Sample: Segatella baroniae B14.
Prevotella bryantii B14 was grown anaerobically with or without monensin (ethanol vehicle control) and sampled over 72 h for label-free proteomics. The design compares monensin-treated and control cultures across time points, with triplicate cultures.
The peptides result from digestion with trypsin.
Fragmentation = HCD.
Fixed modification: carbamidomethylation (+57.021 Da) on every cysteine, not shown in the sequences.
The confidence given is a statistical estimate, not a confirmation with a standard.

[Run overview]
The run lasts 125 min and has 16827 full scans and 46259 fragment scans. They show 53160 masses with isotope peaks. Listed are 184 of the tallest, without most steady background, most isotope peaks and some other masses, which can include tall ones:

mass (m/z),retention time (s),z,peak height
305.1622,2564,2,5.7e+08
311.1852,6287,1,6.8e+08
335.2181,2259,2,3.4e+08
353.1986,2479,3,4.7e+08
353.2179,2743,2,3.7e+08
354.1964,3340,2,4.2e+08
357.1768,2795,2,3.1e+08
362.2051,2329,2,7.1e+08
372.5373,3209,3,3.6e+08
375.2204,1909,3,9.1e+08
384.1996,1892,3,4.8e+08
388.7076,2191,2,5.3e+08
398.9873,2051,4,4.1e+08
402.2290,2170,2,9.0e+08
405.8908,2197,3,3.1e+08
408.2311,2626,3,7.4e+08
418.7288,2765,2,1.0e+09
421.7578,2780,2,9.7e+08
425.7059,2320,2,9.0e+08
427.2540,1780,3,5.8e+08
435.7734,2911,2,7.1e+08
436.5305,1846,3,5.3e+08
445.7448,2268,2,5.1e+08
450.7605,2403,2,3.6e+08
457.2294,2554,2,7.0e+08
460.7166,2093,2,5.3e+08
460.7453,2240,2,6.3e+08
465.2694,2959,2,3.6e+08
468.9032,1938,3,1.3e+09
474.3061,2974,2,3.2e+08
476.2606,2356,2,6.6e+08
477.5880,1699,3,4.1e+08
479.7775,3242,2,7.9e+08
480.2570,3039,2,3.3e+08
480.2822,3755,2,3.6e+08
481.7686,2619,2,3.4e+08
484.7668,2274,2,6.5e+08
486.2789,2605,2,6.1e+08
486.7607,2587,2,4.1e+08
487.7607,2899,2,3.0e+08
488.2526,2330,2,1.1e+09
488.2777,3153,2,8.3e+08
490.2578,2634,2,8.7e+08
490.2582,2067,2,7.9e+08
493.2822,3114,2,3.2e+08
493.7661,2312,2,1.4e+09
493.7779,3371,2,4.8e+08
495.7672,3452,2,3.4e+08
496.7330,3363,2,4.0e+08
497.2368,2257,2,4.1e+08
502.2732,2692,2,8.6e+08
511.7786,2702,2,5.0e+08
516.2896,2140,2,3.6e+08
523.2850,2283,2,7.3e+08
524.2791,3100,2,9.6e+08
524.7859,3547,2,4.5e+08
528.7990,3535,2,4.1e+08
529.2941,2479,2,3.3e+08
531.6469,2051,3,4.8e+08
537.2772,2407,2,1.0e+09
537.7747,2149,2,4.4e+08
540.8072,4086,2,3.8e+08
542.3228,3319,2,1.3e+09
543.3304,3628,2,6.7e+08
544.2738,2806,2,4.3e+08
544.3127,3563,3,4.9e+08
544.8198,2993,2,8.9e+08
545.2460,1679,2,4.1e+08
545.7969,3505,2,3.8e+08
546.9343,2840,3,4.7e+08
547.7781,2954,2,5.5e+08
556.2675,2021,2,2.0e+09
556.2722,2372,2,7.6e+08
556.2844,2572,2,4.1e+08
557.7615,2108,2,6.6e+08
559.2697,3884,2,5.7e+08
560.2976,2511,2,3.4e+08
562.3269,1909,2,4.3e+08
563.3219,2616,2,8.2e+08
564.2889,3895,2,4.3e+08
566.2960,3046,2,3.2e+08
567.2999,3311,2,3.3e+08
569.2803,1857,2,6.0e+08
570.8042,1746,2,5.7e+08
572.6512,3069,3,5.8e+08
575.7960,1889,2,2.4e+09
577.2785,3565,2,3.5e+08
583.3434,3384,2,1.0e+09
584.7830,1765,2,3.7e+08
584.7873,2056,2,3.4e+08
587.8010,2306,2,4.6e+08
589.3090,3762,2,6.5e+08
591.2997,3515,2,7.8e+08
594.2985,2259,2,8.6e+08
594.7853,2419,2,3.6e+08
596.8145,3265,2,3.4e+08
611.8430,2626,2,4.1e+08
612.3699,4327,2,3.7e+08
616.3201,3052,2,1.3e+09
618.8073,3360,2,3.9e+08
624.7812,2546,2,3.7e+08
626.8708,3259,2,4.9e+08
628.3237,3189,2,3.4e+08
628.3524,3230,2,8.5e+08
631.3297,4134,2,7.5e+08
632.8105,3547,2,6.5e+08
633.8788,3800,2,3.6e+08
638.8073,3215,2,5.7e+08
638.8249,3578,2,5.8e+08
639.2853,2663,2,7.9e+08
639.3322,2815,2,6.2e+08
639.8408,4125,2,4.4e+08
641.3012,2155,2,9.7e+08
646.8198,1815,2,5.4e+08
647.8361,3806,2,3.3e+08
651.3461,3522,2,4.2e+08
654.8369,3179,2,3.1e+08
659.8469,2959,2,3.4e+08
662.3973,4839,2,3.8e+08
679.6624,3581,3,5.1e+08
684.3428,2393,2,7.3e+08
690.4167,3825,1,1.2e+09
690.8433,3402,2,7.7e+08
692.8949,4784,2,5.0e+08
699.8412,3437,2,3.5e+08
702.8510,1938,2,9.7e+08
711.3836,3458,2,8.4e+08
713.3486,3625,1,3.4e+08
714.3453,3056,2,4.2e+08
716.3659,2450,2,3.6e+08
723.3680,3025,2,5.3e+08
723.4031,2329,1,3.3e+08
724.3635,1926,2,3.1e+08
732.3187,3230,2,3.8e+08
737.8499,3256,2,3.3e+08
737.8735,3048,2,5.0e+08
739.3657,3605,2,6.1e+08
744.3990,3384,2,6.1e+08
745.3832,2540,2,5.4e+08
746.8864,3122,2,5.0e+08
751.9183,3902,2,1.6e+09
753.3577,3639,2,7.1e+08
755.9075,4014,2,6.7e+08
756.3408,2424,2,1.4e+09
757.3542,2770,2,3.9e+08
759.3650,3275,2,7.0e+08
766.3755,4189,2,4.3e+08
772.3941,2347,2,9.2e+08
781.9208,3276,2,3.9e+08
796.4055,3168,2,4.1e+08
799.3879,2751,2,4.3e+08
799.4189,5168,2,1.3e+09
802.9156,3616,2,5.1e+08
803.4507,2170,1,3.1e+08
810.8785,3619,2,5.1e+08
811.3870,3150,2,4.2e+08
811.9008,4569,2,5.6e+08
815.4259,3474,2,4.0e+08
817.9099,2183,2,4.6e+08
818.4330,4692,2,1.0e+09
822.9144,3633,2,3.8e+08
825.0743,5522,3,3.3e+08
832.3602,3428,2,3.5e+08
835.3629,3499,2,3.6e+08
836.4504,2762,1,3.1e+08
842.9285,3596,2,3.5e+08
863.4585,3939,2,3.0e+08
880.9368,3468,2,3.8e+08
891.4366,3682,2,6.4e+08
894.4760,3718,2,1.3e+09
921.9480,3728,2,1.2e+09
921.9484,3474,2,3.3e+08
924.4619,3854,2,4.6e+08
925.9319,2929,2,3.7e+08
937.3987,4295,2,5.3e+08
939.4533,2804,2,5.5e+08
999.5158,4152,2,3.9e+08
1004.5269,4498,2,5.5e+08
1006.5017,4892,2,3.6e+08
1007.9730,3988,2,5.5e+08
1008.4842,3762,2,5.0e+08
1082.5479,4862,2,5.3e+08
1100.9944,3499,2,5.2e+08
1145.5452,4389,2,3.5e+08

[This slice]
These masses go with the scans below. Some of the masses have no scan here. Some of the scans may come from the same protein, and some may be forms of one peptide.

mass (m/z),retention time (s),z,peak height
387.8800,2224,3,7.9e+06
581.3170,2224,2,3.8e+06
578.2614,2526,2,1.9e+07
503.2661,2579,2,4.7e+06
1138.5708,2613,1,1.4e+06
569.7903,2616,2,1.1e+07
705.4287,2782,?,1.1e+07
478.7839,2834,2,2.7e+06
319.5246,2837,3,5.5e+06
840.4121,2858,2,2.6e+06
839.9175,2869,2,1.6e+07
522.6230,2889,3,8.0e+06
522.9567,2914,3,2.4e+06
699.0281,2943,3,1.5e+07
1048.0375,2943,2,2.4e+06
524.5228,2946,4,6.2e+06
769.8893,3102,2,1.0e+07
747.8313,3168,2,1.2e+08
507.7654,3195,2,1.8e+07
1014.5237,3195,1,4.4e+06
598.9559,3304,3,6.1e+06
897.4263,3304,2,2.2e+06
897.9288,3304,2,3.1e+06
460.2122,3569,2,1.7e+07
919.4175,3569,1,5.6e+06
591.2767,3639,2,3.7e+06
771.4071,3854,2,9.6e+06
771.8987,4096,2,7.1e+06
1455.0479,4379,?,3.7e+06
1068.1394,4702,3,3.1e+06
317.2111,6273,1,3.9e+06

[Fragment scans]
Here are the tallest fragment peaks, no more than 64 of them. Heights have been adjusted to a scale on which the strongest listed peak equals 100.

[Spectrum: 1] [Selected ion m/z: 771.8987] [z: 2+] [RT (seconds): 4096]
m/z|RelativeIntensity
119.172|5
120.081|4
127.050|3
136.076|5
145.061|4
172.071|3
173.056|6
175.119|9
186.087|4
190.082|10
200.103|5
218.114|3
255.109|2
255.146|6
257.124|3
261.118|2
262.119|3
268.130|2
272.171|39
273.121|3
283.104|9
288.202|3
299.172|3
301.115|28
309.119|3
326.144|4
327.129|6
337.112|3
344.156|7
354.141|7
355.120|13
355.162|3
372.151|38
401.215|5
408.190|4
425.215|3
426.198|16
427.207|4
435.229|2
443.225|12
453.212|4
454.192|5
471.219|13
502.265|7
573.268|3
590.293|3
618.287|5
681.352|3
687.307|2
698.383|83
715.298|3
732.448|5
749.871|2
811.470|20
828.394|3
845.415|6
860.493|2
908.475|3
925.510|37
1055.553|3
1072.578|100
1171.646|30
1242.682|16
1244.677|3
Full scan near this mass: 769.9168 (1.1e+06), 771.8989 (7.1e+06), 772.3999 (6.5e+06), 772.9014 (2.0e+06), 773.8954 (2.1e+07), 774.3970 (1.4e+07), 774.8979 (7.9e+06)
Possible peptides:
1. N(+0.98)GQAVFNLPVTEPR (confidence 0.95)
Assigned peaks: 175.119 is y(1)+, 272.171 is y(2)+, 401.215 is y(3)+, 502.265 is y(4)+, 698.383 is y(6)+, 811.470 is y(7)+, 925.510 is y(8)+, 1072.578 is y(9)+, 1171.646 is y(10)+, 1242.682 is y(11)+, 173.056 is b(2)+, 301.115 is b(3)+, 372.151 is b(4)+, 471.219 is b(5)+, 618.287 is b(6)+, 845.415 is b(8)+, 255.146 is y(2)-NH3+, 681.352 is y(6)-NH3+, 908.475 is y(8)-NH3+, 1055.553 is y(9)-NH3+, 283.104 is b(3)-H2O+, 354.141 is b(4)-H2O+, 453.212 is b(5)-H2O+, 454.192 is b(5)-NH3+, 715.298 is b(7)-NH3+, 828.394 is b(8)-NH3+, 145.061 is a(2)+, 273.121 is a(3)+, 344.156 is a(4)+, 443.225 is a(5)+, 590.293 is a(6)+, 186.087 is int. GQ, 200.103 is int. QA, 257.124 is int. GQA, 262.119 is int. FN, 299.172 is int. QAV, 120.081 is F immonium

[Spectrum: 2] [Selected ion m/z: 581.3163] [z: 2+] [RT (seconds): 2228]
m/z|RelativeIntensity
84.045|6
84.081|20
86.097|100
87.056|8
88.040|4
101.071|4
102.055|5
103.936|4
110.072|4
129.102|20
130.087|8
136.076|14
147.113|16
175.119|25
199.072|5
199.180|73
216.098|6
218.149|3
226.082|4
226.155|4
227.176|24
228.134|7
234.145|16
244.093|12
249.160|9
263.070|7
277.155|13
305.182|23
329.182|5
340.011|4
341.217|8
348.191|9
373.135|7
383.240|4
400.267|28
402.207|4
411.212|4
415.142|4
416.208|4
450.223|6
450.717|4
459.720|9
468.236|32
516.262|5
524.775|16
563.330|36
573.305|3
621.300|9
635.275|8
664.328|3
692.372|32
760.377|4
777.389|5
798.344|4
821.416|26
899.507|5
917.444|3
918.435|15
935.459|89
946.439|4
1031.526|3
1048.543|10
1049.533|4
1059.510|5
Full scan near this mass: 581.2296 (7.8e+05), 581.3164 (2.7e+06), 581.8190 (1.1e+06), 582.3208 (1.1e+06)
Possible peptides:
1. LLNEEYPKR (confidence 0.99)
Assigned peaks: 175.119 is y(1)+, 400.267 is y(3)+, 563.330 is y(4)+, 692.372 is y(5)+, 821.416 is y(6)+, 411.212 is y(6)++, 935.459 is y(7)+, 468.236 is y(7)++, 1048.543 is y(8)+, 524.775 is y(8)++, 227.176 is b(2)+, 341.217 is b(3)+, 383.240 is y(3)-NH3+, 402.207 is y(6)-H2O++, 917.444 is y(7)-H2O+, 918.435 is y(7)-NH3+, 459.720 is y(7)-NH3++, 516.262 is y(8)-NH3++, 199.180 is a(2)+, 216.098 is int. NE-CO, 226.082 is int. NE-H2O, 226.155 is int. PK, 228.134 is int. LN, 244.093 is int. NE, 373.135 is int. NEE, 84.045 is E-H2O immonium, 84.081 is K-NH3 immonium, 86.097 is L/I immonium, 87.056 is N immonium, 102.055 is E immonium, 136.076 is Y immonium

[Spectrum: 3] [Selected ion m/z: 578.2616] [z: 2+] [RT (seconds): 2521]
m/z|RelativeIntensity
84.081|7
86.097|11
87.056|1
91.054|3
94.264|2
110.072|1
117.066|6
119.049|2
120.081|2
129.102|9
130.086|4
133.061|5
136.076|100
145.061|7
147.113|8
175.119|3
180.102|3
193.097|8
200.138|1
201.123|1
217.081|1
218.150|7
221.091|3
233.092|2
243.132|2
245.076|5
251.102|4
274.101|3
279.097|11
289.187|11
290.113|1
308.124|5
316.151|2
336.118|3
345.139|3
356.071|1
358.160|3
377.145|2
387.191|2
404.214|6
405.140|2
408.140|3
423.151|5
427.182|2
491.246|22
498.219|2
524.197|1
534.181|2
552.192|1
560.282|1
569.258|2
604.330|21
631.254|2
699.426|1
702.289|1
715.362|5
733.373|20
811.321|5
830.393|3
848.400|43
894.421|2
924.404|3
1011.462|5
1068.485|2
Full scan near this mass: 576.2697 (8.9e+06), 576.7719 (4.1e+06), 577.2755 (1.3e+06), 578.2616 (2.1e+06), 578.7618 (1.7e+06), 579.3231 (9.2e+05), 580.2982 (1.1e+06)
Possible peptides:
1. SGYDELSDAAK (confidence 0.99)
Assigned peaks: 147.113 is y(1)+, 218.150 is y(2)+, 289.187 is y(3)+, 404.214 is y(4)+, 491.246 is y(5)+, 604.330 is y(6)+, 733.373 is y(7)+, 848.400 is y(8)+, 1011.462 is y(9)+, 1068.485 is y(10)+, 145.061 is b(2)+, 308.124 is b(3)+, 423.151 is b(4)+, 552.192 is b(5)+, 129.102 is y(1)-H2O+, 130.086 is y(1)-NH3+, 200.138 is y(2)-H2O+, 201.123 is y(2)-NH3+, 387.191 is y(4)-NH3+, 715.362 is y(7)-H2O+, 830.393 is y(8)-H2O+, 290.113 is b(3)-H2O+, 405.140 is b(4)-H2O+, 534.181 is b(5)-H2O+, 117.066 is a(2)+, 524.197 is a(5)+, 569.258 is precursor-H2O++, 193.097 is int. GY-CO, 217.081 is int. DE-CO, 221.091 is int. GY, 243.132 is int. EL, 245.076 is int. DE, 251.102 is int. YD-CO, 274.101 is int. SDA, 279.097 is int. YD, 316.151 is int. LSD, 336.118 is int. GYD, 345.139 is int. SDAA, 358.160 is int. DEL, 408.140 is int. YDE, 84.081 is K-NH3 immonium, 86.097 is L/I immonium, 136.076 is Y immonium

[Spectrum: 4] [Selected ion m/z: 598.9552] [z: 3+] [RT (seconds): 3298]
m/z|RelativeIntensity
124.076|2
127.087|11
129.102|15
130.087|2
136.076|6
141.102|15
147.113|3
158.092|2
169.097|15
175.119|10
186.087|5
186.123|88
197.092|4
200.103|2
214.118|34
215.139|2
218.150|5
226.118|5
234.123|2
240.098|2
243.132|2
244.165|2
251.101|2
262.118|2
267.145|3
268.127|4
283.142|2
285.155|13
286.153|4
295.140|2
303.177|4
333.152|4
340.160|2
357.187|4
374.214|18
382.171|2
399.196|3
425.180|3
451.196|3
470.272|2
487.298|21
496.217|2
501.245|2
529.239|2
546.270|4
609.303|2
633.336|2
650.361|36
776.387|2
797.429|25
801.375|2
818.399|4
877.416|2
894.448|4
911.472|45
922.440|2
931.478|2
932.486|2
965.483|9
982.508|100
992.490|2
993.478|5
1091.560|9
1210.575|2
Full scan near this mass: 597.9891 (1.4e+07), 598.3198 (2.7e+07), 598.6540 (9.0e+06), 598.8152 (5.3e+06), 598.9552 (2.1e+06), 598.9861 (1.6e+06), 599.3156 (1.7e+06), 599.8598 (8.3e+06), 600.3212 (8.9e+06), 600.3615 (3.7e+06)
Possible peptides:
1. QQVFDSPTHAEYMIK at M+1 (confidence 0.40)
2. something unlisted (confidence 0.60)
Assigned peaks: 147.113 is y(1)+, 992.490 is y(8)+, 129.102 is y(1)-H2O+, 130.087 is y(1)-NH3+, 374.214 is y(3)-NH3+, 240.098 is b(2)-NH3+, 136.076 is Y immonium

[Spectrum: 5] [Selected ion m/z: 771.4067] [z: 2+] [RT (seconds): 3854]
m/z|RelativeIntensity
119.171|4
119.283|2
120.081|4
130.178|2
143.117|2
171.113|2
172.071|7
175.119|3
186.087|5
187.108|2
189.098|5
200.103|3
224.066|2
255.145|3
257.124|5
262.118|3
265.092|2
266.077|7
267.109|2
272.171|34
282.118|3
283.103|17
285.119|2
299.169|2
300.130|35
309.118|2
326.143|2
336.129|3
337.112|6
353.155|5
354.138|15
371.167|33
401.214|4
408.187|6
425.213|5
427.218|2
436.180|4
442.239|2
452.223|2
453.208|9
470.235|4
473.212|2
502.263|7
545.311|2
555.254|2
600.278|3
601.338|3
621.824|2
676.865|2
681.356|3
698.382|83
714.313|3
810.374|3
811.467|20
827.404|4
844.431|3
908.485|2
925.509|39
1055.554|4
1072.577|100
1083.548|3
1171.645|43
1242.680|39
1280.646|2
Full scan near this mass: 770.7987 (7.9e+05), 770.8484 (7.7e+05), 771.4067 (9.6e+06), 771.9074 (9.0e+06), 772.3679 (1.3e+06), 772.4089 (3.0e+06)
Compared with scan 1, the neutral mass is about 0.98 Da lighter. Recurring here: scan 1's y(3)+, y(4)+, y(6)+, y(7)+, y(8)+, y(9)+, y(10)+ and y(11)+. Moved by the same mass: scan 1's b(2)+ to 172.071, b(3)+ to 300.130, b(4)+ to 371.167, b(5)+ to 470.235, b(8)+ to 844.431.
Possible peptides:
1. NGQAVFNLPVTEPR (confidence 0.99)
Assigned peaks: 175.119 is y(1)+, 272.171 is y(2)+, 401.214 is y(3)+, 502.263 is y(4)+, 698.382 is y(6)+, 811.467 is y(7)+, 925.509 is y(8)+, 1072.577 is y(9)+, 1171.645 is y(10)+, 1242.680 is y(11)+, 172.071 is b(2)+, 300.130 is b(3)+, 371.167 is b(4)+, 470.235 is b(5)+, 844.431 is b(8)+, 255.145 is y(2)-NH3+, 681.356 is y(6)-NH3+, 908.485 is y(8)-NH3+, 1055.554 is y(9)-NH3+, 676.865 is y(12)-H2O++, 282.118 is b(3)-H2O+, 283.103 is b(3)-NH3+, 353.155 is b(4)-H2O+, 354.138 is b(4)-NH3+, 452.223 is b(5)-H2O+, 453.208 is b(5)-NH3+, 600.278 is b(6)-NH3+, 714.313 is b(7)-NH3+, 827.404 is b(8)-NH3+, 442.239 is a(5)+, 143.117 is int. AV-CO, 171.113 is int. AV, 186.087 is int. GQ, 200.103 is int. QA, 257.124 is int. GQA, 262.118 is int. FN, 299.169 is int. QAV, 427.218 is int. PVTE, 120.081 is F immonium

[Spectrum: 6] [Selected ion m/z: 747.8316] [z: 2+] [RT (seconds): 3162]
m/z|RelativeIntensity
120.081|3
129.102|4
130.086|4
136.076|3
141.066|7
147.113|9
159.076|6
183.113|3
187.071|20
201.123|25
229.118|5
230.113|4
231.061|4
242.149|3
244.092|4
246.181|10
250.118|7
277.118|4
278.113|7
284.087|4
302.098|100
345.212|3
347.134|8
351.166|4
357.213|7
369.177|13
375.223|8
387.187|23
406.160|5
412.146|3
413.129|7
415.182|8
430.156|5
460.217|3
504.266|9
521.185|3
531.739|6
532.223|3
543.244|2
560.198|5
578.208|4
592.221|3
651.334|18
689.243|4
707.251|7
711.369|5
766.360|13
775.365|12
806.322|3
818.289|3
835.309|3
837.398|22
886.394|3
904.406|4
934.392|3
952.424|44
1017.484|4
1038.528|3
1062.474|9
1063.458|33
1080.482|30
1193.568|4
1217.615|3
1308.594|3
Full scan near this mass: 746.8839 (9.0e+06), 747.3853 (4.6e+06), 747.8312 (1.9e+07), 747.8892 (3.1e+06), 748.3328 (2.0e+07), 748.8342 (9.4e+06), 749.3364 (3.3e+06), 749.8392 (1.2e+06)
Possible peptides:
1. ADDIQDADFEEVK (confidence 0.99)
Assigned peaks: 147.113 is y(1)+, 246.181 is y(2)+, 375.223 is y(3)+, 504.266 is y(4)+, 651.334 is y(5)+, 766.360 is y(6)+, 837.398 is y(7)+, 952.424 is y(8)+, 1080.482 is y(9)+, 1193.568 is y(10)+, 1308.594 is y(11)+, 187.071 is b(2)+, 302.098 is b(3)+, 415.182 is b(4)+, 543.244 is b(5)+, 129.102 is y(1)-H2O+, 130.086 is y(1)-NH3+, 357.213 is y(3)-H2O+, 1062.474 is y(9)-H2O+, 1063.458 is y(9)-NH3+, 531.739 is y(9)-H2O++, 284.087 is b(3)-H2O+, 159.076 is a(2)+, 387.187 is a(4)+, 201.123 is int. DI-CO, 229.118 is int. DI, 231.061 is int. DD, 242.149 is int. IQ, 244.092 is int. QD, 277.118 is int. FE, 406.160 is int. FEE, 430.156 is int. QDAD, 521.185 is int. DFEE, 120.081 is F immonium
Another precursor seems to contribute: NYSLIEPGM(+15.99)EPTK, charge 2, m/z 747.86; its peaks: 278.113 is b(2)+, 345.212 is y(3)+, 775.365 is y(7)+, 904.406 is y(8)+, 1017.484 is y(9)+

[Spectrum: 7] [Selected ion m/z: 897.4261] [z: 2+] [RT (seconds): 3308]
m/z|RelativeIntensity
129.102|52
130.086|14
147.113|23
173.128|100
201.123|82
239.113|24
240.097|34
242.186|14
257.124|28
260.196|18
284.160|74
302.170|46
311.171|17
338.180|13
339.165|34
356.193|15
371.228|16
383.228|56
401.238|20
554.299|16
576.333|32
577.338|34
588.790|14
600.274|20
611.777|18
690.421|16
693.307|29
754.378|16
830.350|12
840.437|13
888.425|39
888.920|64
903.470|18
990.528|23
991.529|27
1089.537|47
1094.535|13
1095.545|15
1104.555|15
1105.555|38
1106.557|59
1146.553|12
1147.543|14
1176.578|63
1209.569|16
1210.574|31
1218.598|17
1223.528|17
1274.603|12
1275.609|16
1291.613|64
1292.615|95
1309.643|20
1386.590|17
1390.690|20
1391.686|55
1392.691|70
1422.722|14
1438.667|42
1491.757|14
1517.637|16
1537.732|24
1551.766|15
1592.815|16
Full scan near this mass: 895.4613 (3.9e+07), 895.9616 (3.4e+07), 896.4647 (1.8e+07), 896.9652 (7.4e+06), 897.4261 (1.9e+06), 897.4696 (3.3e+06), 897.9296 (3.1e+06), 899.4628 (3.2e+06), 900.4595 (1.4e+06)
Possible peptides:
1. QQVFDSPTHAEYMIK (confidence 0.99)
Assigned peaks: 147.113 is y(1)+, 260.196 is y(2)+, 554.299 is y(4)+, 754.378 is y(6)+, 1089.537 is y(9)+, 1176.578 is y(10)+, 588.790 is y(10)++, 1438.667 is y(12)+, 1537.732 is y(13)+, 257.124 is b(2)+, 356.193 is b(3)+, 129.102 is y(1)-H2O+, 130.086 is y(1)-NH3+, 242.186 is y(2)-H2O+, 239.113 is b(2)-H2O+, 240.097 is b(2)-NH3+, 338.180 is b(3)-H2O+, 339.165 is b(3)-NH3+, 600.274 is b(5)-H2O+, 1223.528 is b(11)-NH3+, 611.777 is b(11)-H2O++, 1386.590 is b(12)-NH3+, 693.307 is b(12)-H2O++, 1517.637 is b(13)-NH3+, 888.425 is precursor-H2O++, 888.920 is precursor-NH3++

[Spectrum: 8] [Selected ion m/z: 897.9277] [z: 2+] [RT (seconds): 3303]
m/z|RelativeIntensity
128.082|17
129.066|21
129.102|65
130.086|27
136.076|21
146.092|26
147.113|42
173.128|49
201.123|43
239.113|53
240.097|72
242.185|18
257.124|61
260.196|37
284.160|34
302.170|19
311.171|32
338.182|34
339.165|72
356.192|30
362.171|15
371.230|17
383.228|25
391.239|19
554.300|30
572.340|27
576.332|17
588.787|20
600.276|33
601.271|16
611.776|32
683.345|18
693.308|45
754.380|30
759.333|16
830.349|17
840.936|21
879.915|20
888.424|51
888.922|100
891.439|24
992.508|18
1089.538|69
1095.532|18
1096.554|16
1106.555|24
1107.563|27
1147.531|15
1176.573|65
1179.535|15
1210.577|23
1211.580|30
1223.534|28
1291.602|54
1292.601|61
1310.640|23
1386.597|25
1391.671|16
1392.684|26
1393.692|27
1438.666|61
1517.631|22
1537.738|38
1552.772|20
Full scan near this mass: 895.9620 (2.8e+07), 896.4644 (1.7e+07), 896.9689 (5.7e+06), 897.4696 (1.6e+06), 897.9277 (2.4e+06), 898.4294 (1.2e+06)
Possible peptides:
1. QQVFDSPTHAEYMIK at M+1 (confidence 0.99)
Assigned peaks: 147.113 is y(1)+, 260.196 is y(2)+, 391.239 is y(3)+, 554.300 is y(4)+, 683.345 is y(5)+, 754.380 is y(6)+, 891.439 is y(7)+, 1089.538 is y(9)+, 1176.573 is y(10)+, 588.787 is y(10)++, 1291.602 is y(11)+, 1438.666 is y(12)+, 1537.738 is y(13)+, 257.124 is b(2)+, 356.192 is b(3)+, 129.102 is y(1)-H2O+, 130.086 is y(1)-NH3+, 242.185 is y(2)-H2O+, 239.113 is b(2)-H2O+, 240.097 is b(2)-NH3+, 338.182 is b(3)-H2O+, 339.165 is b(3)-NH3+, 600.276 is b(5)-H2O+, 1223.534 is b(11)-NH3+, 611.776 is b(11)-H2O++, 1386.597 is b(12)-NH3+, 693.308 is b(12)-H2O++, 1517.631 is b(13)-NH3+, 888.424 is precursor-H2O++, 888.922 is precursor-NH3++, 362.171 is int. VFD, 136.076 is Y immonium, 1292.601 is y(11)+ iso1

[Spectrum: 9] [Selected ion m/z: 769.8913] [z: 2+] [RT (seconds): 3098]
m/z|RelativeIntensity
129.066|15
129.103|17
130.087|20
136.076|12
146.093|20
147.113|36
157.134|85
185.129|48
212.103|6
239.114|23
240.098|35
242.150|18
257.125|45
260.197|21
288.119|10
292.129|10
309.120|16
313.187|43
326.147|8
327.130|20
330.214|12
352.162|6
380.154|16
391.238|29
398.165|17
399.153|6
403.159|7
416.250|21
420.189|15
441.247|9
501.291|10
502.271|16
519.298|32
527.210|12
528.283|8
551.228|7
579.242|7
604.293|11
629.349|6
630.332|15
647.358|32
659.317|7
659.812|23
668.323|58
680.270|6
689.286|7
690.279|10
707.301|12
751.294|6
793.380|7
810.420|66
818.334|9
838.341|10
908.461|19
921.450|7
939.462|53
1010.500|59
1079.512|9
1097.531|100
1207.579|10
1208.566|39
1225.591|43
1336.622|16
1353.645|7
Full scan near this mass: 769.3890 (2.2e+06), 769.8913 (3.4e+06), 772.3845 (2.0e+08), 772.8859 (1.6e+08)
Possible peptides:
1. ALQQSAEYQQMIK at M+1 (confidence 0.99)
Assigned peaks: 147.113 is y(1)+, 260.197 is y(2)+, 391.238 is y(3)+, 519.298 is y(4)+, 647.358 is y(5)+, 810.420 is y(6)+, 939.462 is y(7)+, 1010.500 is y(8)+, 1097.531 is y(9)+, 1225.591 is y(10)+, 1353.645 is y(11)+, 185.129 is b(2)+, 313.187 is b(3)+, 441.247 is b(4)+, 528.283 is b(5)+, 129.103 is y(1)-H2O+, 130.087 is y(1)-NH3+, 502.271 is y(4)-NH3+, 630.332 is y(5)-NH3+, 921.450 is y(7)-H2O+, 1079.512 is y(9)-H2O+, 1207.579 is y(10)-H2O+, 1208.566 is y(10)-NH3+, 604.293 is y(10)-H2O++, 1336.622 is y(11)-NH3+, 668.323 is y(11)-H2O++, 157.134 is a(2)+, 242.150 is int. LQ, 257.125 is int. QQ, 288.119 is int. SAE, 292.129 is int. YQ, 420.189 is int. YQQ, 551.228 is int. YQQM, 136.076 is Y immonium

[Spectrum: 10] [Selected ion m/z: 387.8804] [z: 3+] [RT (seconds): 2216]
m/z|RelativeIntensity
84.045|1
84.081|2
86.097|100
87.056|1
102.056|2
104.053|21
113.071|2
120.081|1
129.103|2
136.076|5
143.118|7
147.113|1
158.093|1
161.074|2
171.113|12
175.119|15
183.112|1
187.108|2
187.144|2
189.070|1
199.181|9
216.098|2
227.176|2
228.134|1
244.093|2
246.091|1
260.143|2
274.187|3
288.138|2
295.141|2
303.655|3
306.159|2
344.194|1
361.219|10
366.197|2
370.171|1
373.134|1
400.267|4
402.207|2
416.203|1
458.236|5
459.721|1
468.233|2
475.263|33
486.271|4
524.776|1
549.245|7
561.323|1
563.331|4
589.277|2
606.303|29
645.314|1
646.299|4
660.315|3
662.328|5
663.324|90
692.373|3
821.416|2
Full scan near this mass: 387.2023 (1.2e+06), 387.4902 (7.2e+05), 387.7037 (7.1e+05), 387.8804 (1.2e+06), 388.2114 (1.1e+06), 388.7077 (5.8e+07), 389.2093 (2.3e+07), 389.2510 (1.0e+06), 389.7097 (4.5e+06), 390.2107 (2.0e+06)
Same neutral mass as scan 2, in a different charge state and at about the same time. The peaks in common include that scan's b(2)+, y(1)+, y(3)+, y(4)+, y(5)+, y(6)+, y(7)++ and y(8)++.
Possible peptides:
1. LLNEEYPKR (confidence 0.99)
Assigned peaks: 175.119 is y(1)+, 400.267 is y(3)+, 563.331 is y(4)+, 692.373 is y(5)+, 821.416 is y(6)+, 468.233 is y(7)++, 524.776 is y(8)++, 227.176 is b(2)+, 158.093 is y(1)-NH3+, 402.207 is y(6)-H2O++, 459.721 is y(7)-NH3++, 199.181 is a(2)+, 373.134 is int. NEE, 84.045 is E-H2O immonium, 84.081 is K-NH3 immonium, 86.097 is L/I immonium, 87.056 is N immonium, 102.056 is E immonium, 136.076 is Y immonium
Another precursor seems to contribute: LGMNSVR, charge 2, m/z 388.71; its peaks: 171.113 is b(2)+, 274.187 is y(2)+, 361.219 is y(3)+, 475.263 is y(4)+, 606.303 is y(5)+, 663.324 is y(6)+

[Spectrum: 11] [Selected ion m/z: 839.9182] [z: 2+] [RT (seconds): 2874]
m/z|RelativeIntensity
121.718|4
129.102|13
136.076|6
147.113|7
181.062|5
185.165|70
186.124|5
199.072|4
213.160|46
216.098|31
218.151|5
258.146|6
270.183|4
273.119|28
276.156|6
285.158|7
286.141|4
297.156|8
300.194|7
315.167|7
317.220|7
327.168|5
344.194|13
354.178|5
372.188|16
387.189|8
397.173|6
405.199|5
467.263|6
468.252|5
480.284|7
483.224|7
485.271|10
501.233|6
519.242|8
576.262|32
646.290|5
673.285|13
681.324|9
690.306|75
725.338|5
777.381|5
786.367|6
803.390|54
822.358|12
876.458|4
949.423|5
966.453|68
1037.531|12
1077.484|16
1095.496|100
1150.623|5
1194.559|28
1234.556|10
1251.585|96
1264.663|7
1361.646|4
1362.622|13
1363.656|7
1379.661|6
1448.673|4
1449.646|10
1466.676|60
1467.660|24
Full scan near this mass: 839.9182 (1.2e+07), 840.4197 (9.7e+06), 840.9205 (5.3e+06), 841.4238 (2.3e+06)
Possible peptides:
1. IVSQGVEYINGNEEK (confidence 0.99)
Assigned peaks: 147.113 is y(1)+, 276.156 is y(2)+, 405.199 is y(3)+, 519.242 is y(4)+, 576.262 is y(5)+, 690.306 is y(6)+, 803.390 is y(7)+, 966.453 is y(8)+, 1095.496 is y(9)+, 1194.559 is y(10)+, 1251.585 is y(11)+, 1466.676 is y(13)+, 213.160 is b(2)+, 300.194 is b(3)+, 485.271 is b(5)+, 129.102 is y(1)-H2O+, 258.146 is y(2)-H2O+, 387.189 is y(3)-H2O+, 501.233 is y(4)-H2O+, 673.285 is y(6)-NH3+, 786.367 is y(7)-NH3+, 949.423 is y(8)-NH3+, 1077.484 is y(9)-H2O+, 1234.556 is y(11)-NH3+, 1361.646 is y(12)-H2O+, 1362.622 is y(12)-NH3+, 681.324 is y(12)-H2O++, 1448.673 is y(13)-H2O+, 1449.646 is y(13)-NH3+, 467.263 is b(5)-H2O+, 185.165 is a(2)+, 216.098 is int. SQ, 273.119 is int. SQG, 285.158 is int. QGV, 286.141 is int. GVE, 297.156 is int. VSQ-H2O, 315.167 is int. VSQ, 372.188 is int. VSQG, 136.076 is Y immonium

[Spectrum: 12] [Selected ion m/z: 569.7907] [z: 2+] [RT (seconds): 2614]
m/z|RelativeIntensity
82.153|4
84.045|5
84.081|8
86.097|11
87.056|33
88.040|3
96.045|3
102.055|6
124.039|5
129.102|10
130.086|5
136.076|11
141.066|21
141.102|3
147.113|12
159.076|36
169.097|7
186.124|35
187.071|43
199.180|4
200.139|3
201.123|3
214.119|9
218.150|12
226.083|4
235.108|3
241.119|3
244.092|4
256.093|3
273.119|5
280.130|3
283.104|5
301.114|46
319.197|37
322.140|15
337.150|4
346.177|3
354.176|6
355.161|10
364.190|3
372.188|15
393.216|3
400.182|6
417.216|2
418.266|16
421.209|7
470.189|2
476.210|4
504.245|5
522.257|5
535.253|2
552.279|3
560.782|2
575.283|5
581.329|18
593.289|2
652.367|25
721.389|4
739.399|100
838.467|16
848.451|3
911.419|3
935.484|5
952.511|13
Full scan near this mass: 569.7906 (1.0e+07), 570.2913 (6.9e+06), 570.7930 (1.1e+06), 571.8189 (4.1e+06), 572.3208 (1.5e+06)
Possible peptides:
1. GENVSAYVTAK (confidence 0.99)
Assigned peaks: 147.113 is y(1)+, 218.150 is y(2)+, 319.197 is y(3)+, 418.266 is y(4)+, 581.329 is y(5)+, 652.367 is y(6)+, 739.399 is y(7)+, 838.467 is y(8)+, 952.511 is y(9)+, 187.071 is b(2)+, 301.114 is b(3)+, 400.182 is b(4)+, 129.102 is y(1)-H2O+, 130.086 is y(1)-NH3+, 200.139 is y(2)-H2O+, 201.123 is y(2)-NH3+, 721.389 is y(7)-H2O+, 935.484 is y(9)-NH3+, 283.104 is b(3)-H2O+, 470.189 is b(5)-NH3+, 159.076 is a(2)+, 273.119 is a(3)+, 372.188 is a(4)+, 560.782 is precursor-H2O++, 186.124 is int. NV-CO, 214.119 is int. NV, 226.083 is int. EN-H2O, 235.108 is int. AY, 244.092 is int. EN, 322.140 is int. SAY, 421.209 is int. VSAY, 84.045 is E-H2O immonium, 84.081 is K-NH3 immonium, 87.056 is N immonium, 102.055 is E immonium, 136.076 is Y immonium

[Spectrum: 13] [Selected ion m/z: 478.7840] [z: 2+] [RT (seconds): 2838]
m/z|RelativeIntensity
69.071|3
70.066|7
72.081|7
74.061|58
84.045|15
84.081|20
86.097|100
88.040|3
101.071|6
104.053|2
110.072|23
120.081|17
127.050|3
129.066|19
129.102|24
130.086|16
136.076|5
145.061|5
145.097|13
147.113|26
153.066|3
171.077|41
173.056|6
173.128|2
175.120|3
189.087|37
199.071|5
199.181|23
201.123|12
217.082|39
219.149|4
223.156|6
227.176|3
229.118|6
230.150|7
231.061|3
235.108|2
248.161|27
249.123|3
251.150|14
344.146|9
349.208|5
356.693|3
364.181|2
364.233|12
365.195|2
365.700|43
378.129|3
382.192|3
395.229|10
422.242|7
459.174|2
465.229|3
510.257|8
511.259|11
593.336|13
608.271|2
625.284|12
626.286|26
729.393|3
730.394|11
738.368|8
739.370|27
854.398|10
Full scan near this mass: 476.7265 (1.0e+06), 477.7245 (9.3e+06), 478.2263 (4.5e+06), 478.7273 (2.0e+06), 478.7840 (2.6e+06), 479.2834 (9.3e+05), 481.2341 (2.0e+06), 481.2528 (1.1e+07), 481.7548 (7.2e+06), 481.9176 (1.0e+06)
Possible peptides:
1. LLHLMTTK (confidence 0.99)
Assigned peaks: 147.113 is y(1)+, 248.161 is y(2)+, 349.208 is y(3)+, 593.336 is y(5)+, 730.394 is y(6)+, 365.700 is y(6)++, 422.242 is y(7)++, 227.176 is b(2)+, 364.233 is b(3)+, 129.102 is y(1)-H2O+, 130.086 is y(1)-NH3+, 230.150 is y(2)-H2O+, 356.693 is y(6)-H2O++, 199.181 is a(2)+, 382.192 is int. HLM, 74.061 is T immonium, 84.081 is K-NH3 immonium, 86.097 is L/I immonium, 104.053 is M immonium, 110.072 is H immonium
Another precursor seems to contribute: TDIDDFTK, charge 2, m/z 477.72; its peaks: 217.082 is b(2)+, 395.229 is y(3)+, 510.257 is y(4)+, 625.284 is y(5)+, 738.368 is y(6)+

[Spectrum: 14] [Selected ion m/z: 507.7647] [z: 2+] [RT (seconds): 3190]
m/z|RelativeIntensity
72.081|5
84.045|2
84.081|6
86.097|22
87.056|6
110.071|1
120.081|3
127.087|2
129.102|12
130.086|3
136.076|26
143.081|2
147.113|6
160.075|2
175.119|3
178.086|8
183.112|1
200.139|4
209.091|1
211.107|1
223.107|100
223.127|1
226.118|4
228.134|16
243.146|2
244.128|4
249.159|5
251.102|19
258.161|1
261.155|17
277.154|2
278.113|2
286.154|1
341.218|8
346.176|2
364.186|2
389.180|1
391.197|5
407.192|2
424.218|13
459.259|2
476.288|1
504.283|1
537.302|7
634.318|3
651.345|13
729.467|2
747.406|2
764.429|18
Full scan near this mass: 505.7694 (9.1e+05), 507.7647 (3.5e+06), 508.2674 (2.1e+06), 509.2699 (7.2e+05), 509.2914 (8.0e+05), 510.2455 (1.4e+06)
Possible peptides:
1. SYLNLYNK (confidence 0.99)
Assigned peaks: 147.113 is y(1)+, 261.155 is y(2)+, 424.218 is y(3)+, 537.302 is y(4)+, 651.345 is y(5)+, 764.429 is y(6)+, 251.102 is b(2)+, 364.186 is b(3)+, 129.102 is y(1)-H2O+, 130.086 is y(1)-NH3+, 243.146 is y(2)-H2O+, 244.128 is y(2)-NH3+, 407.192 is y(3)-NH3+, 634.318 is y(5)-NH3+, 747.406 is y(6)-NH3+, 346.176 is b(3)-H2O+, 223.107 is a(2)+, 200.139 is int. LN-CO, 228.134 is int. LN, 249.159 is int. YL-CO, 277.154 is int. YL, 278.113 is int. YN, 341.218 is int. LNL, 391.197 is int. YLN, 504.283 is int. YLNL, 84.081 is K-NH3 immonium, 86.097 is L/I immonium, 87.056 is N immonium, 136.076 is Y immonium

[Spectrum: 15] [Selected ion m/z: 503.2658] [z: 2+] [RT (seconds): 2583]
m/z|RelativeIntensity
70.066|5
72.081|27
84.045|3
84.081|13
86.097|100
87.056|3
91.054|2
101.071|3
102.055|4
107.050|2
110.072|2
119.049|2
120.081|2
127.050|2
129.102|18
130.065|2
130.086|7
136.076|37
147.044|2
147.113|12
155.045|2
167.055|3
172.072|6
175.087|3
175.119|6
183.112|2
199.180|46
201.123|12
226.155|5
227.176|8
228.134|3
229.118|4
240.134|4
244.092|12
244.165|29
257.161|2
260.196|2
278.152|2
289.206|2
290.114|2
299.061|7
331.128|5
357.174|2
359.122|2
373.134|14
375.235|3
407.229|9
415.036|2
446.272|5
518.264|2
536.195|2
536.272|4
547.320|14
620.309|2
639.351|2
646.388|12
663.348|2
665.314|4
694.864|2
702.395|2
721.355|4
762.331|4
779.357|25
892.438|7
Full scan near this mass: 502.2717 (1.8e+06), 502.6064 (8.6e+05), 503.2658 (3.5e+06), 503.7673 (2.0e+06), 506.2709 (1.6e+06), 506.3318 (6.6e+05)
Against scan 2, the neutral mass is about 156.10 Da lighter. Recurring here: scan 2's b(2)+. Shifted by that mass: scan 2's y(3)+ to 244.165 (y(2)+ here), y(4)+ to 407.229 (y(3)+ here), y(5)+ to 536.272 (y(4)+ here), y(6)+ to 665.314 (y(5)+ here), y(7)+ to 779.357 (y(6)+ here).
Possible peptides:
1. LLNEEYPK (confidence 0.99)
Assigned peaks: 147.113 is y(1)+, 244.165 is y(2)+, 407.229 is y(3)+, 536.272 is y(4)+, 665.314 is y(5)+, 779.357 is y(6)+, 892.438 is y(7)+, 227.176 is b(2)+, 129.102 is y(1)-H2O+, 130.086 is y(1)-NH3+, 226.155 is y(2)-H2O+, 518.264 is y(4)-H2O+, 762.331 is y(6)-NH3+, 199.180 is a(2)+, 228.134 is int. LN, 244.092 is int. NE, 357.174 is int. LNE, 373.134 is int. NEE, 536.195 is int. NEEY, 70.066 is P immonium, 84.045 is E-H2O immonium, 84.081 is K-NH3 immonium, 86.097 is L/I immonium, 87.056 is N immonium, 102.055 is E immonium, 136.076 is Y immonium

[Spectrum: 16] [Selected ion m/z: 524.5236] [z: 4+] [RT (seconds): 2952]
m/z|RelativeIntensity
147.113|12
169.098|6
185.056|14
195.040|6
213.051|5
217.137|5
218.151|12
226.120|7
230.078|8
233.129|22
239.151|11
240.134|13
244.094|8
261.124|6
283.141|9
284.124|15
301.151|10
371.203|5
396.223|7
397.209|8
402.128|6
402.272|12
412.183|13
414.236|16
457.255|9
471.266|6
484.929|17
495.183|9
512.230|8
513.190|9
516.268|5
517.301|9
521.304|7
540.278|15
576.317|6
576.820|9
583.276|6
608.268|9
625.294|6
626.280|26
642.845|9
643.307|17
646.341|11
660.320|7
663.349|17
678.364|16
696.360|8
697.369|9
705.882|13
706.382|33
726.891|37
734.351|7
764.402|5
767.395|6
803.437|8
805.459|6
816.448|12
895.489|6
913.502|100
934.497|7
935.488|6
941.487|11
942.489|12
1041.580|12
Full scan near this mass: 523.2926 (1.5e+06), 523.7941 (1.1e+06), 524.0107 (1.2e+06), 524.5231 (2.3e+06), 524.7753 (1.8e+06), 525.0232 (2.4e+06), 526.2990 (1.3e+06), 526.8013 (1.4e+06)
Possible peptides:
1. DNGDKIPADQKPGIEDALAK (confidence 0.99)
Assigned peaks: 147.113 is y(1)+, 218.151 is y(2)+, 402.272 is y(4)+, 517.301 is y(5)+, 646.341 is y(6)+, 816.448 is y(8)+, 913.502 is y(9)+, 457.255 is y(9)++, 521.304 is y(10)++, 642.845 is y(12)++, 678.364 is y(13)++, 726.891 is y(14)++, 484.929 is y(14)+++, 230.078 is b(2)+, 402.128 is b(4)+, 643.307 is b(6)+, 895.489 is y(9)-H2O+, 576.820 is y(11)-NH3++, 213.051 is b(2)-NH3+, 625.294 is b(6)-H2O+, 626.280 is b(6)-NH3+, 583.276 is b(11)-NH3++, 660.320 is b(13)-NH3++, 169.098 is int. PA, 244.094 is int. DQ, 284.124 is int. PAD, 301.151 is int. GDK, 397.209 is int. IPAD, 412.183 is int. PADQ, 414.236 is int. GDKI, 540.278 is int. PADQK

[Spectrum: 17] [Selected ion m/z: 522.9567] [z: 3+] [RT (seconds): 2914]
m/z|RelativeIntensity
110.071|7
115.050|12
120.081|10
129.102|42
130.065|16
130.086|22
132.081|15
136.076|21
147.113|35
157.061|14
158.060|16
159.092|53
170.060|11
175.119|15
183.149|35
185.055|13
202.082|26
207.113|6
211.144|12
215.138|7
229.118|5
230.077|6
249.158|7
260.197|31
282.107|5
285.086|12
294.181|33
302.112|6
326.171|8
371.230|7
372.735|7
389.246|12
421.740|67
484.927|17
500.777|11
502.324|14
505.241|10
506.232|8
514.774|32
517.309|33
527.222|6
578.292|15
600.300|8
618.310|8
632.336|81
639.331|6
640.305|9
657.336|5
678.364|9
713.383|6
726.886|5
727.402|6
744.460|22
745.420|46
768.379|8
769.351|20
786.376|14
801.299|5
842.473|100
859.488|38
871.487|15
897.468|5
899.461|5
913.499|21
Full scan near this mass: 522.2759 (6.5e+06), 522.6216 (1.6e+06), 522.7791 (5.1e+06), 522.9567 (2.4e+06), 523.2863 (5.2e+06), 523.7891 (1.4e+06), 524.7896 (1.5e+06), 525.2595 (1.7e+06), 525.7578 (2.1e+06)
Possible peptides:
1. IPADQKPGIEDALAK at M+1 (confidence 0.85)
2. something unlisted (confidence 0.15)
Assigned peaks: 147.113 is y(1)+, 913.499 is y(9)+, 678.364 is y(13)++, 726.886 is y(14)++, 484.927 is y(14)+++, 211.144 is b(2)+, 129.102 is y(1)-H2O+, 130.086 is y(1)-NH3+, 183.149 is a(2)+

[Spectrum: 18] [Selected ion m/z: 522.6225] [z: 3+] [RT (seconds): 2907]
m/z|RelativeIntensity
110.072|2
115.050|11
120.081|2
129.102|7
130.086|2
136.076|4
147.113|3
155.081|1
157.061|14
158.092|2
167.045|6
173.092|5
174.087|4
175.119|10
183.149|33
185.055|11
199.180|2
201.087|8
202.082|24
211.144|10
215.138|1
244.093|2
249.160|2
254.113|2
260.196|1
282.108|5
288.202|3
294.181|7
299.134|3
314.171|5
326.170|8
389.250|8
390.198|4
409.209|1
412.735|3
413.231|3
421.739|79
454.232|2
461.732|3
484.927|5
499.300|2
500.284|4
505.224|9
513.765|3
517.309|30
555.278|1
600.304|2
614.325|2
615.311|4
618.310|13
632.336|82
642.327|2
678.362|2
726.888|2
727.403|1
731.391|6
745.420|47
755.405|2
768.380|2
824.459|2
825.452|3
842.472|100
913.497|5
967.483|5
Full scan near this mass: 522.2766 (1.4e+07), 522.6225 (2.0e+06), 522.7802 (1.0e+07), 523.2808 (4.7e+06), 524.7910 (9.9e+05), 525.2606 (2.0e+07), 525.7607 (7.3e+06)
Relative to scan 16, this peptide measures about 529.22 Da lighter. The peaks in common include scan 16's y(1)+, y(9)+, y(13)++, y(14)++ and y(14)+++.
Possible peptides:
1. IPADQKPGIEDALAK (confidence 0.90)
Assigned peaks: 147.113 is y(1)+, 913.497 is y(9)+, 678.362 is y(13)++, 726.888 is y(14)++, 484.927 is y(14)+++, 211.144 is b(2)+, 129.102 is y(1)-H2O+, 130.086 is y(1)-NH3+, 183.149 is a(2)+

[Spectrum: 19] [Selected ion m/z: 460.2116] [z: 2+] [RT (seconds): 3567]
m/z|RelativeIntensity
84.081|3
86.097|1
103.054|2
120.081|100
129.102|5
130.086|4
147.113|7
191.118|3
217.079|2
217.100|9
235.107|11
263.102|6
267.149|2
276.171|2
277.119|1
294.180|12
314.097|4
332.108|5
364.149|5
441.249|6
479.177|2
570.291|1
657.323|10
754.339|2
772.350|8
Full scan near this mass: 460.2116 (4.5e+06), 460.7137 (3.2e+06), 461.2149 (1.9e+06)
Possible peptides:
1. FDSEFFK (confidence 0.99)
Assigned peaks: 147.113 is y(1)+, 294.180 is y(2)+, 441.249 is y(3)+, 570.291 is y(4)+, 657.323 is y(5)+, 772.350 is y(6)+, 263.102 is b(2)+, 479.177 is b(4)+, 129.102 is y(1)-H2O+, 130.086 is y(1)-NH3+, 276.171 is y(2)-H2O+, 754.339 is y(6)-H2O+, 235.107 is a(2)+, 277.119 is int. EF, 314.097 is int. DSE-H2O, 332.108 is int. DSE, 364.149 is int. SEF, 84.081 is K-NH3 immonium, 120.081 is F immonium

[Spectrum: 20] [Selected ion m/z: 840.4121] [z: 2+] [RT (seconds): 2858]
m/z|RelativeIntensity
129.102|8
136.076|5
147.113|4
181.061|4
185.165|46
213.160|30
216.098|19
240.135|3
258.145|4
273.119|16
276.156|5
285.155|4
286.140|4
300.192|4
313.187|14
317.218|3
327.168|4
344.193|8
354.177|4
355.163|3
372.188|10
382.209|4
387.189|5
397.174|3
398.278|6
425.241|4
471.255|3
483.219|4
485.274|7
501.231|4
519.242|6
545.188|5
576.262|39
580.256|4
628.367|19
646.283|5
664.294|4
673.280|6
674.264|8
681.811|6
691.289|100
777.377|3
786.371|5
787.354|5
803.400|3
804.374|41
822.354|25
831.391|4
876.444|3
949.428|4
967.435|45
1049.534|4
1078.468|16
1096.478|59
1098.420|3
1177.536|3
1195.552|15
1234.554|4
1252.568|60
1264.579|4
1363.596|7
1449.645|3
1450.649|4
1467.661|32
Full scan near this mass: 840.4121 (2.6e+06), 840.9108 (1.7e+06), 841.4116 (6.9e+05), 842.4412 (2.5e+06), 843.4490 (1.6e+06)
Relative to scan 11, this peptide measures about 0.99 Da heavier. The peaks in common include scan 11's b(2)+, b(3)+, b(5)+, y(1)+, y(2)+, y(4)+ and y(5)+. Moved by the same mass: that scan's y(6)+ to 691.289, y(7)+ to 804.374, y(8)+ to 967.435, y(9)+ to 1096.478, y(10)+ to 1195.552.
Possible peptides:
1. IVSQGVEYIN(+0.98)GNEEK (confidence 0.99)
Assigned peaks: 147.113 is y(1)+, 276.156 is y(2)+, 519.242 is y(4)+, 576.262 is y(5)+, 691.289 is y(6)+, 804.374 is y(7)+, 967.435 is y(8)+, 1096.478 is y(9)+, 1195.552 is y(10)+, 1252.568 is y(11)+, 1467.661 is y(13)+, 213.160 is b(2)+, 300.192 is b(3)+, 485.274 is b(5)+, 876.444 is b(8)+, 129.102 is y(1)-H2O+, 258.145 is y(2)-H2O+, 387.189 is y(3)-H2O+, 501.231 is y(4)-H2O+, 673.280 is y(6)-H2O+, 674.264 is y(6)-NH3+, 786.371 is y(7)-H2O+, 787.354 is y(7)-NH3+, 949.428 is y(8)-H2O+, 1078.468 is y(9)-H2O+, 1177.536 is y(10)-H2O+, 1234.554 is y(11)-H2O+, 1363.596 is y(12)-NH3+, 681.811 is y(12)-H2O++, 1449.645 is y(13)-H2O+, 185.165 is a(2)+, 216.098 is int. SQ, 273.119 is int. SQG, 285.155 is int. QGV, 286.140 is int. GVE, 372.188 is int. VSQG, 136.076 is Y immonium, 1450.649 is y(13)-H2O+ iso1

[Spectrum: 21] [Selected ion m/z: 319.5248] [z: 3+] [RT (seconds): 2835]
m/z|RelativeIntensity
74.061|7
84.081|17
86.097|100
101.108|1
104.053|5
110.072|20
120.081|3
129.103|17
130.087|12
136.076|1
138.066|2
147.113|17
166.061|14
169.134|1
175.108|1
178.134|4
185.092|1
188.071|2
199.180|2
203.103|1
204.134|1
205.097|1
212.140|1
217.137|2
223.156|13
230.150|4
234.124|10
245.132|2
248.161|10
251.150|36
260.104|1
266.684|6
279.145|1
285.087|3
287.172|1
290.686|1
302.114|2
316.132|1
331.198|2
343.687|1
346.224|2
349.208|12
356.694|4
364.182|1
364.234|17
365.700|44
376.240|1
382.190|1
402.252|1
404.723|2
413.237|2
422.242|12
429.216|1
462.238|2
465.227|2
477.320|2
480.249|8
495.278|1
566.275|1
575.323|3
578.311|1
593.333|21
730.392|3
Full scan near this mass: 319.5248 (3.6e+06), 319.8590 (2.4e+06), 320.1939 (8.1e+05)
The same neutral mass as scan 13, at another charge and at about the same time. The peaks in common include scan 13's b(3)+, y(1)+, y(2)+, y(3)+, y(5)+, y(6)+, y(6)++ and y(7)++.
Possible peptides:
1. LLHLMTTK (confidence 0.99)
Assigned peaks: 147.113 is y(1)+, 74.061 is y(1)++, 248.161 is y(2)+, 349.208 is y(3)+, 175.108 is y(3)++, 480.249 is y(4)+, 593.333 is y(5)+, 730.392 is y(6)+, 365.700 is y(6)++, 422.242 is y(7)++, 364.234 is b(3)+, 477.320 is b(4)+, 129.103 is y(1)-H2O+, 130.087 is y(1)-NH3+, 230.150 is y(2)-H2O+, 331.198 is y(3)-H2O+, 462.238 is y(4)-H2O+, 575.323 is y(5)-H2O+, 356.694 is y(6)-H2O++, 413.237 is y(7)-H2O++, 346.224 is b(3)-H2O+, 199.180 is a(2)+, 185.092 is int. TT-H2O, 203.103 is int. TT, 217.137 is int. LM-CO, 223.156 is int. LH-CO, 245.132 is int. LM, 251.150 is int. LH, 382.190 is int. HLM, 495.278 is int. LHLM, 84.081 is K-NH3 immonium, 86.097 is L/I immonium, 101.108 is K immonium, 104.053 is M immonium, 110.072 is H immonium

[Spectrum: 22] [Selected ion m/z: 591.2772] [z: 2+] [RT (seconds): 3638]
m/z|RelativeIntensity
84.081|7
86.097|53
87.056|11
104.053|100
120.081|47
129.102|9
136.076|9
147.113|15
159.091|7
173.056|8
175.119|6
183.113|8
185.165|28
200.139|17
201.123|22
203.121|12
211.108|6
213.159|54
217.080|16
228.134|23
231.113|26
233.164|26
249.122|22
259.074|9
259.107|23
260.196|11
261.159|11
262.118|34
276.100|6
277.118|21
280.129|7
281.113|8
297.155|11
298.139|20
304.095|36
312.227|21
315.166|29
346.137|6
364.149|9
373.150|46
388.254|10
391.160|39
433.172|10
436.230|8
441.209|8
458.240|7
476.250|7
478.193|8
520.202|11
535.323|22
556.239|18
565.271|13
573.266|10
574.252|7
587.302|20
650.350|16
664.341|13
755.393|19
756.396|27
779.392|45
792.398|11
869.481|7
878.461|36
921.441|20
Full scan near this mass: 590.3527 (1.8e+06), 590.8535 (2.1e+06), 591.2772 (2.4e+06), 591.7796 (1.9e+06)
Possible peptides:
1. DGMVEDFGAIK (confidence 0.99)
Assigned peaks: 147.113 is y(1)+, 260.196 is y(2)+, 388.254 is y(4)+, 535.323 is y(5)+, 650.350 is y(6)+, 779.392 is y(7)+, 878.461 is y(8)+, 173.056 is b(2)+, 304.095 is b(3)+, 129.102 is y(1)-H2O+, 276.100 is a(3)+, 391.160 is int. DFGA, 84.081 is K-NH3 immonium, 86.097 is L/I immonium, 104.053 is M immonium, 120.081 is F immonium
Another precursor seems to contribute: LFEQVEFNR, charge 2, m/z 591.30; its peaks: 175.119 is y(1)+, 261.159 is b(2)+, 436.230 is y(3)+, 565.271 is y(4)+, 664.341 is y(5)+, 792.398 is y(6)+, 921.441 is y(7)+

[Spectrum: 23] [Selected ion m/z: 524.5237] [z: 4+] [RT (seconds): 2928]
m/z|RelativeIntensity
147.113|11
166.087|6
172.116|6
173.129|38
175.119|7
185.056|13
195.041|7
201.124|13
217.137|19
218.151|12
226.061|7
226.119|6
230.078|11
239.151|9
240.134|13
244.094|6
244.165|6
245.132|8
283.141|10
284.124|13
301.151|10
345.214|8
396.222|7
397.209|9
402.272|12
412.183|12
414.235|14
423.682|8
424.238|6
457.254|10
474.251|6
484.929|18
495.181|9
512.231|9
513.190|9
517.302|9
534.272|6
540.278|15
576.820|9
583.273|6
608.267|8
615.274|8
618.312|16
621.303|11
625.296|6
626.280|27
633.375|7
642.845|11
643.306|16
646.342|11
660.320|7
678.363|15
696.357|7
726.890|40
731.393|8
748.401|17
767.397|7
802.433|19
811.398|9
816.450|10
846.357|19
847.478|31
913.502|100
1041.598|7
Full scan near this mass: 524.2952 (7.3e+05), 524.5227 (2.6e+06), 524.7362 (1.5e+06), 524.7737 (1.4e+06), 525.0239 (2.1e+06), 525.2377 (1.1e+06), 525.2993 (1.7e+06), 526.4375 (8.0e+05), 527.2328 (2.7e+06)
Same precursor as scan 16 and at about the same time. The peaks in common include scan 16's y(6)+, y(8)+, y(9)+, y(9)++, y(12)++, y(13)++, y(14)++ and y(14)+++.
Possible peptides:
1. DNGDKIPADQKPGIEDALAK (confidence 0.99)
Assigned peaks: 147.113 is y(1)+, 218.151 is y(2)+, 402.272 is y(4)+, 517.302 is y(5)+, 646.342 is y(6)+, 816.450 is y(8)+, 913.502 is y(9)+, 457.254 is y(9)++, 1041.598 is y(10)+, 642.845 is y(12)++, 678.363 is y(13)++, 726.890 is y(14)++, 484.929 is y(14)+++, 847.478 is y(16)++, 230.078 is b(2)+, 643.306 is b(6)+, 811.398 is b(8)+, 201.124 is y(2)-NH3+, 576.820 is y(11)-NH3++, 513.190 is b(5)-NH3+, 625.296 is b(6)-H2O+, 626.280 is b(6)-NH3+, 583.273 is b(11)-NH3++, 660.320 is b(13)-NH3++, 244.094 is int. DQ, 284.124 is int. PAD, 301.151 is int. GDK, 397.209 is int. IPAD, 412.183 is int. PADQ, 414.235 is int. GDKI, 540.278 is int. PADQK
Another precursor seems to contribute: MLALDGTPTK, charge 2, m/z 523.78; its peaks: 245.132 is b(2)+, 345.214 is y(3)+, 618.312 is y(6)+, 731.393 is y(7)+, 802.433 is y(8)+

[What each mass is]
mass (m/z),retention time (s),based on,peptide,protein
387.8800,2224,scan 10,LLNEEYPKR,Thioredoxin family protein (D8DUP7)
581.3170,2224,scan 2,LLNEEYPKR,Thioredoxin family protein (D8DUP7)
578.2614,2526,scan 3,SGYDELSDAAK,Thioredoxin family protein (D8DUP7)
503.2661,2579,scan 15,LLNEEYPK,Thioredoxin family protein (D8DUP7)
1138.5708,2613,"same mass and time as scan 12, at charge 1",GENVSAYVTAK,Thioredoxin family protein (D8DUP7)
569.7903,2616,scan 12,GENVSAYVTAK,Thioredoxin family protein (D8DUP7)
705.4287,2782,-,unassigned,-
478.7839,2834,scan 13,LLHLMTTK,Thioredoxin family protein (D8DUP7)
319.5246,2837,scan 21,LLHLMTTK,Thioredoxin family protein (D8DUP7)
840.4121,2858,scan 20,IVSQGVEYIN(+0.98)GNEEK,Thioredoxin family protein (D8DUP7)
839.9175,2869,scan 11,IVSQGVEYINGNEEK,Thioredoxin family protein (D8DUP7)
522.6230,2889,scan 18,IPADQKPGIEDALAK,dnaK
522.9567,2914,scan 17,IPADQKPGIEDALAK at M+1,dnaK
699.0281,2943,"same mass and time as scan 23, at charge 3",DNGDKIPADQKPGIEDALAK,dnaK
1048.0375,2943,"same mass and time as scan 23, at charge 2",DNGDKIPADQKPGIEDALAK,dnaK
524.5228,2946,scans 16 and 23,DNGDKIPADQKPGIEDALAK,dnaK
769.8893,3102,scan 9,ALQQSAEYQQMIK at M+1,Thioredoxin family protein (D8DUP7)
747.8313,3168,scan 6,ADDIQDADFEEVK,dnaK
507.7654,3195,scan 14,SYLNLYNK,Thioredoxin family protein (D8DUP7)
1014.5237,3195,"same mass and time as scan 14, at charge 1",SYLNLYNK,Thioredoxin family protein (D8DUP7)
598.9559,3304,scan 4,QQVFDSPTHAEYMIK at M+1 (only a guess),"Thioredoxin family protein (D8DUP7), if the peptide is right"
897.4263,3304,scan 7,QQVFDSPTHAEYMIK,Thioredoxin family protein (D8DUP7)
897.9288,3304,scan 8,QQVFDSPTHAEYMIK at M+1,Thioredoxin family protein (D8DUP7)
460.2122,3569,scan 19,FDSEFFK,Thioredoxin family protein (D8DUP7)
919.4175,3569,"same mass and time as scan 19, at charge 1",FDSEFFK,Thioredoxin family protein (D8DUP7)
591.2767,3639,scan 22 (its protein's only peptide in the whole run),DGMVEDFGAIK,"6-carboxy-5,6,7,8-tetrahydropterin synthase (D8DYC2) (rests on one peptide)"
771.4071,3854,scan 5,NGQAVFNLPVTEPR,Thioredoxin family protein (D8DUP7)
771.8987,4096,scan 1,N(+0.98)GQAVFNLPVTEPR,Thioredoxin family protein (D8DUP7)
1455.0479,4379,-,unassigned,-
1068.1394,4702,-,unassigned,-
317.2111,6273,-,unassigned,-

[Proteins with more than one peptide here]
- Scans 1, 2, 3, 5, 7, 8, 9, 10, 11, 12, 13, 14, 15, 19, 20 and 21: 11 peptides of Thioredoxin family protein (PBR_1067, D8DUP7, Segatella baroniae). These scans cover residues 57-70, 83-101, 103-132, 138-145, 172-200 and 227-237 of its 390 residues. Scan 4 may belong here too.
- Scans 6, 16, 17, 18 and 23: 3 peptides of Chaperone protein DnaK (dnaK, D8DYF6, Segatella baroniae). These scans cover residues 547-566 and 621-633 of its 633 residues.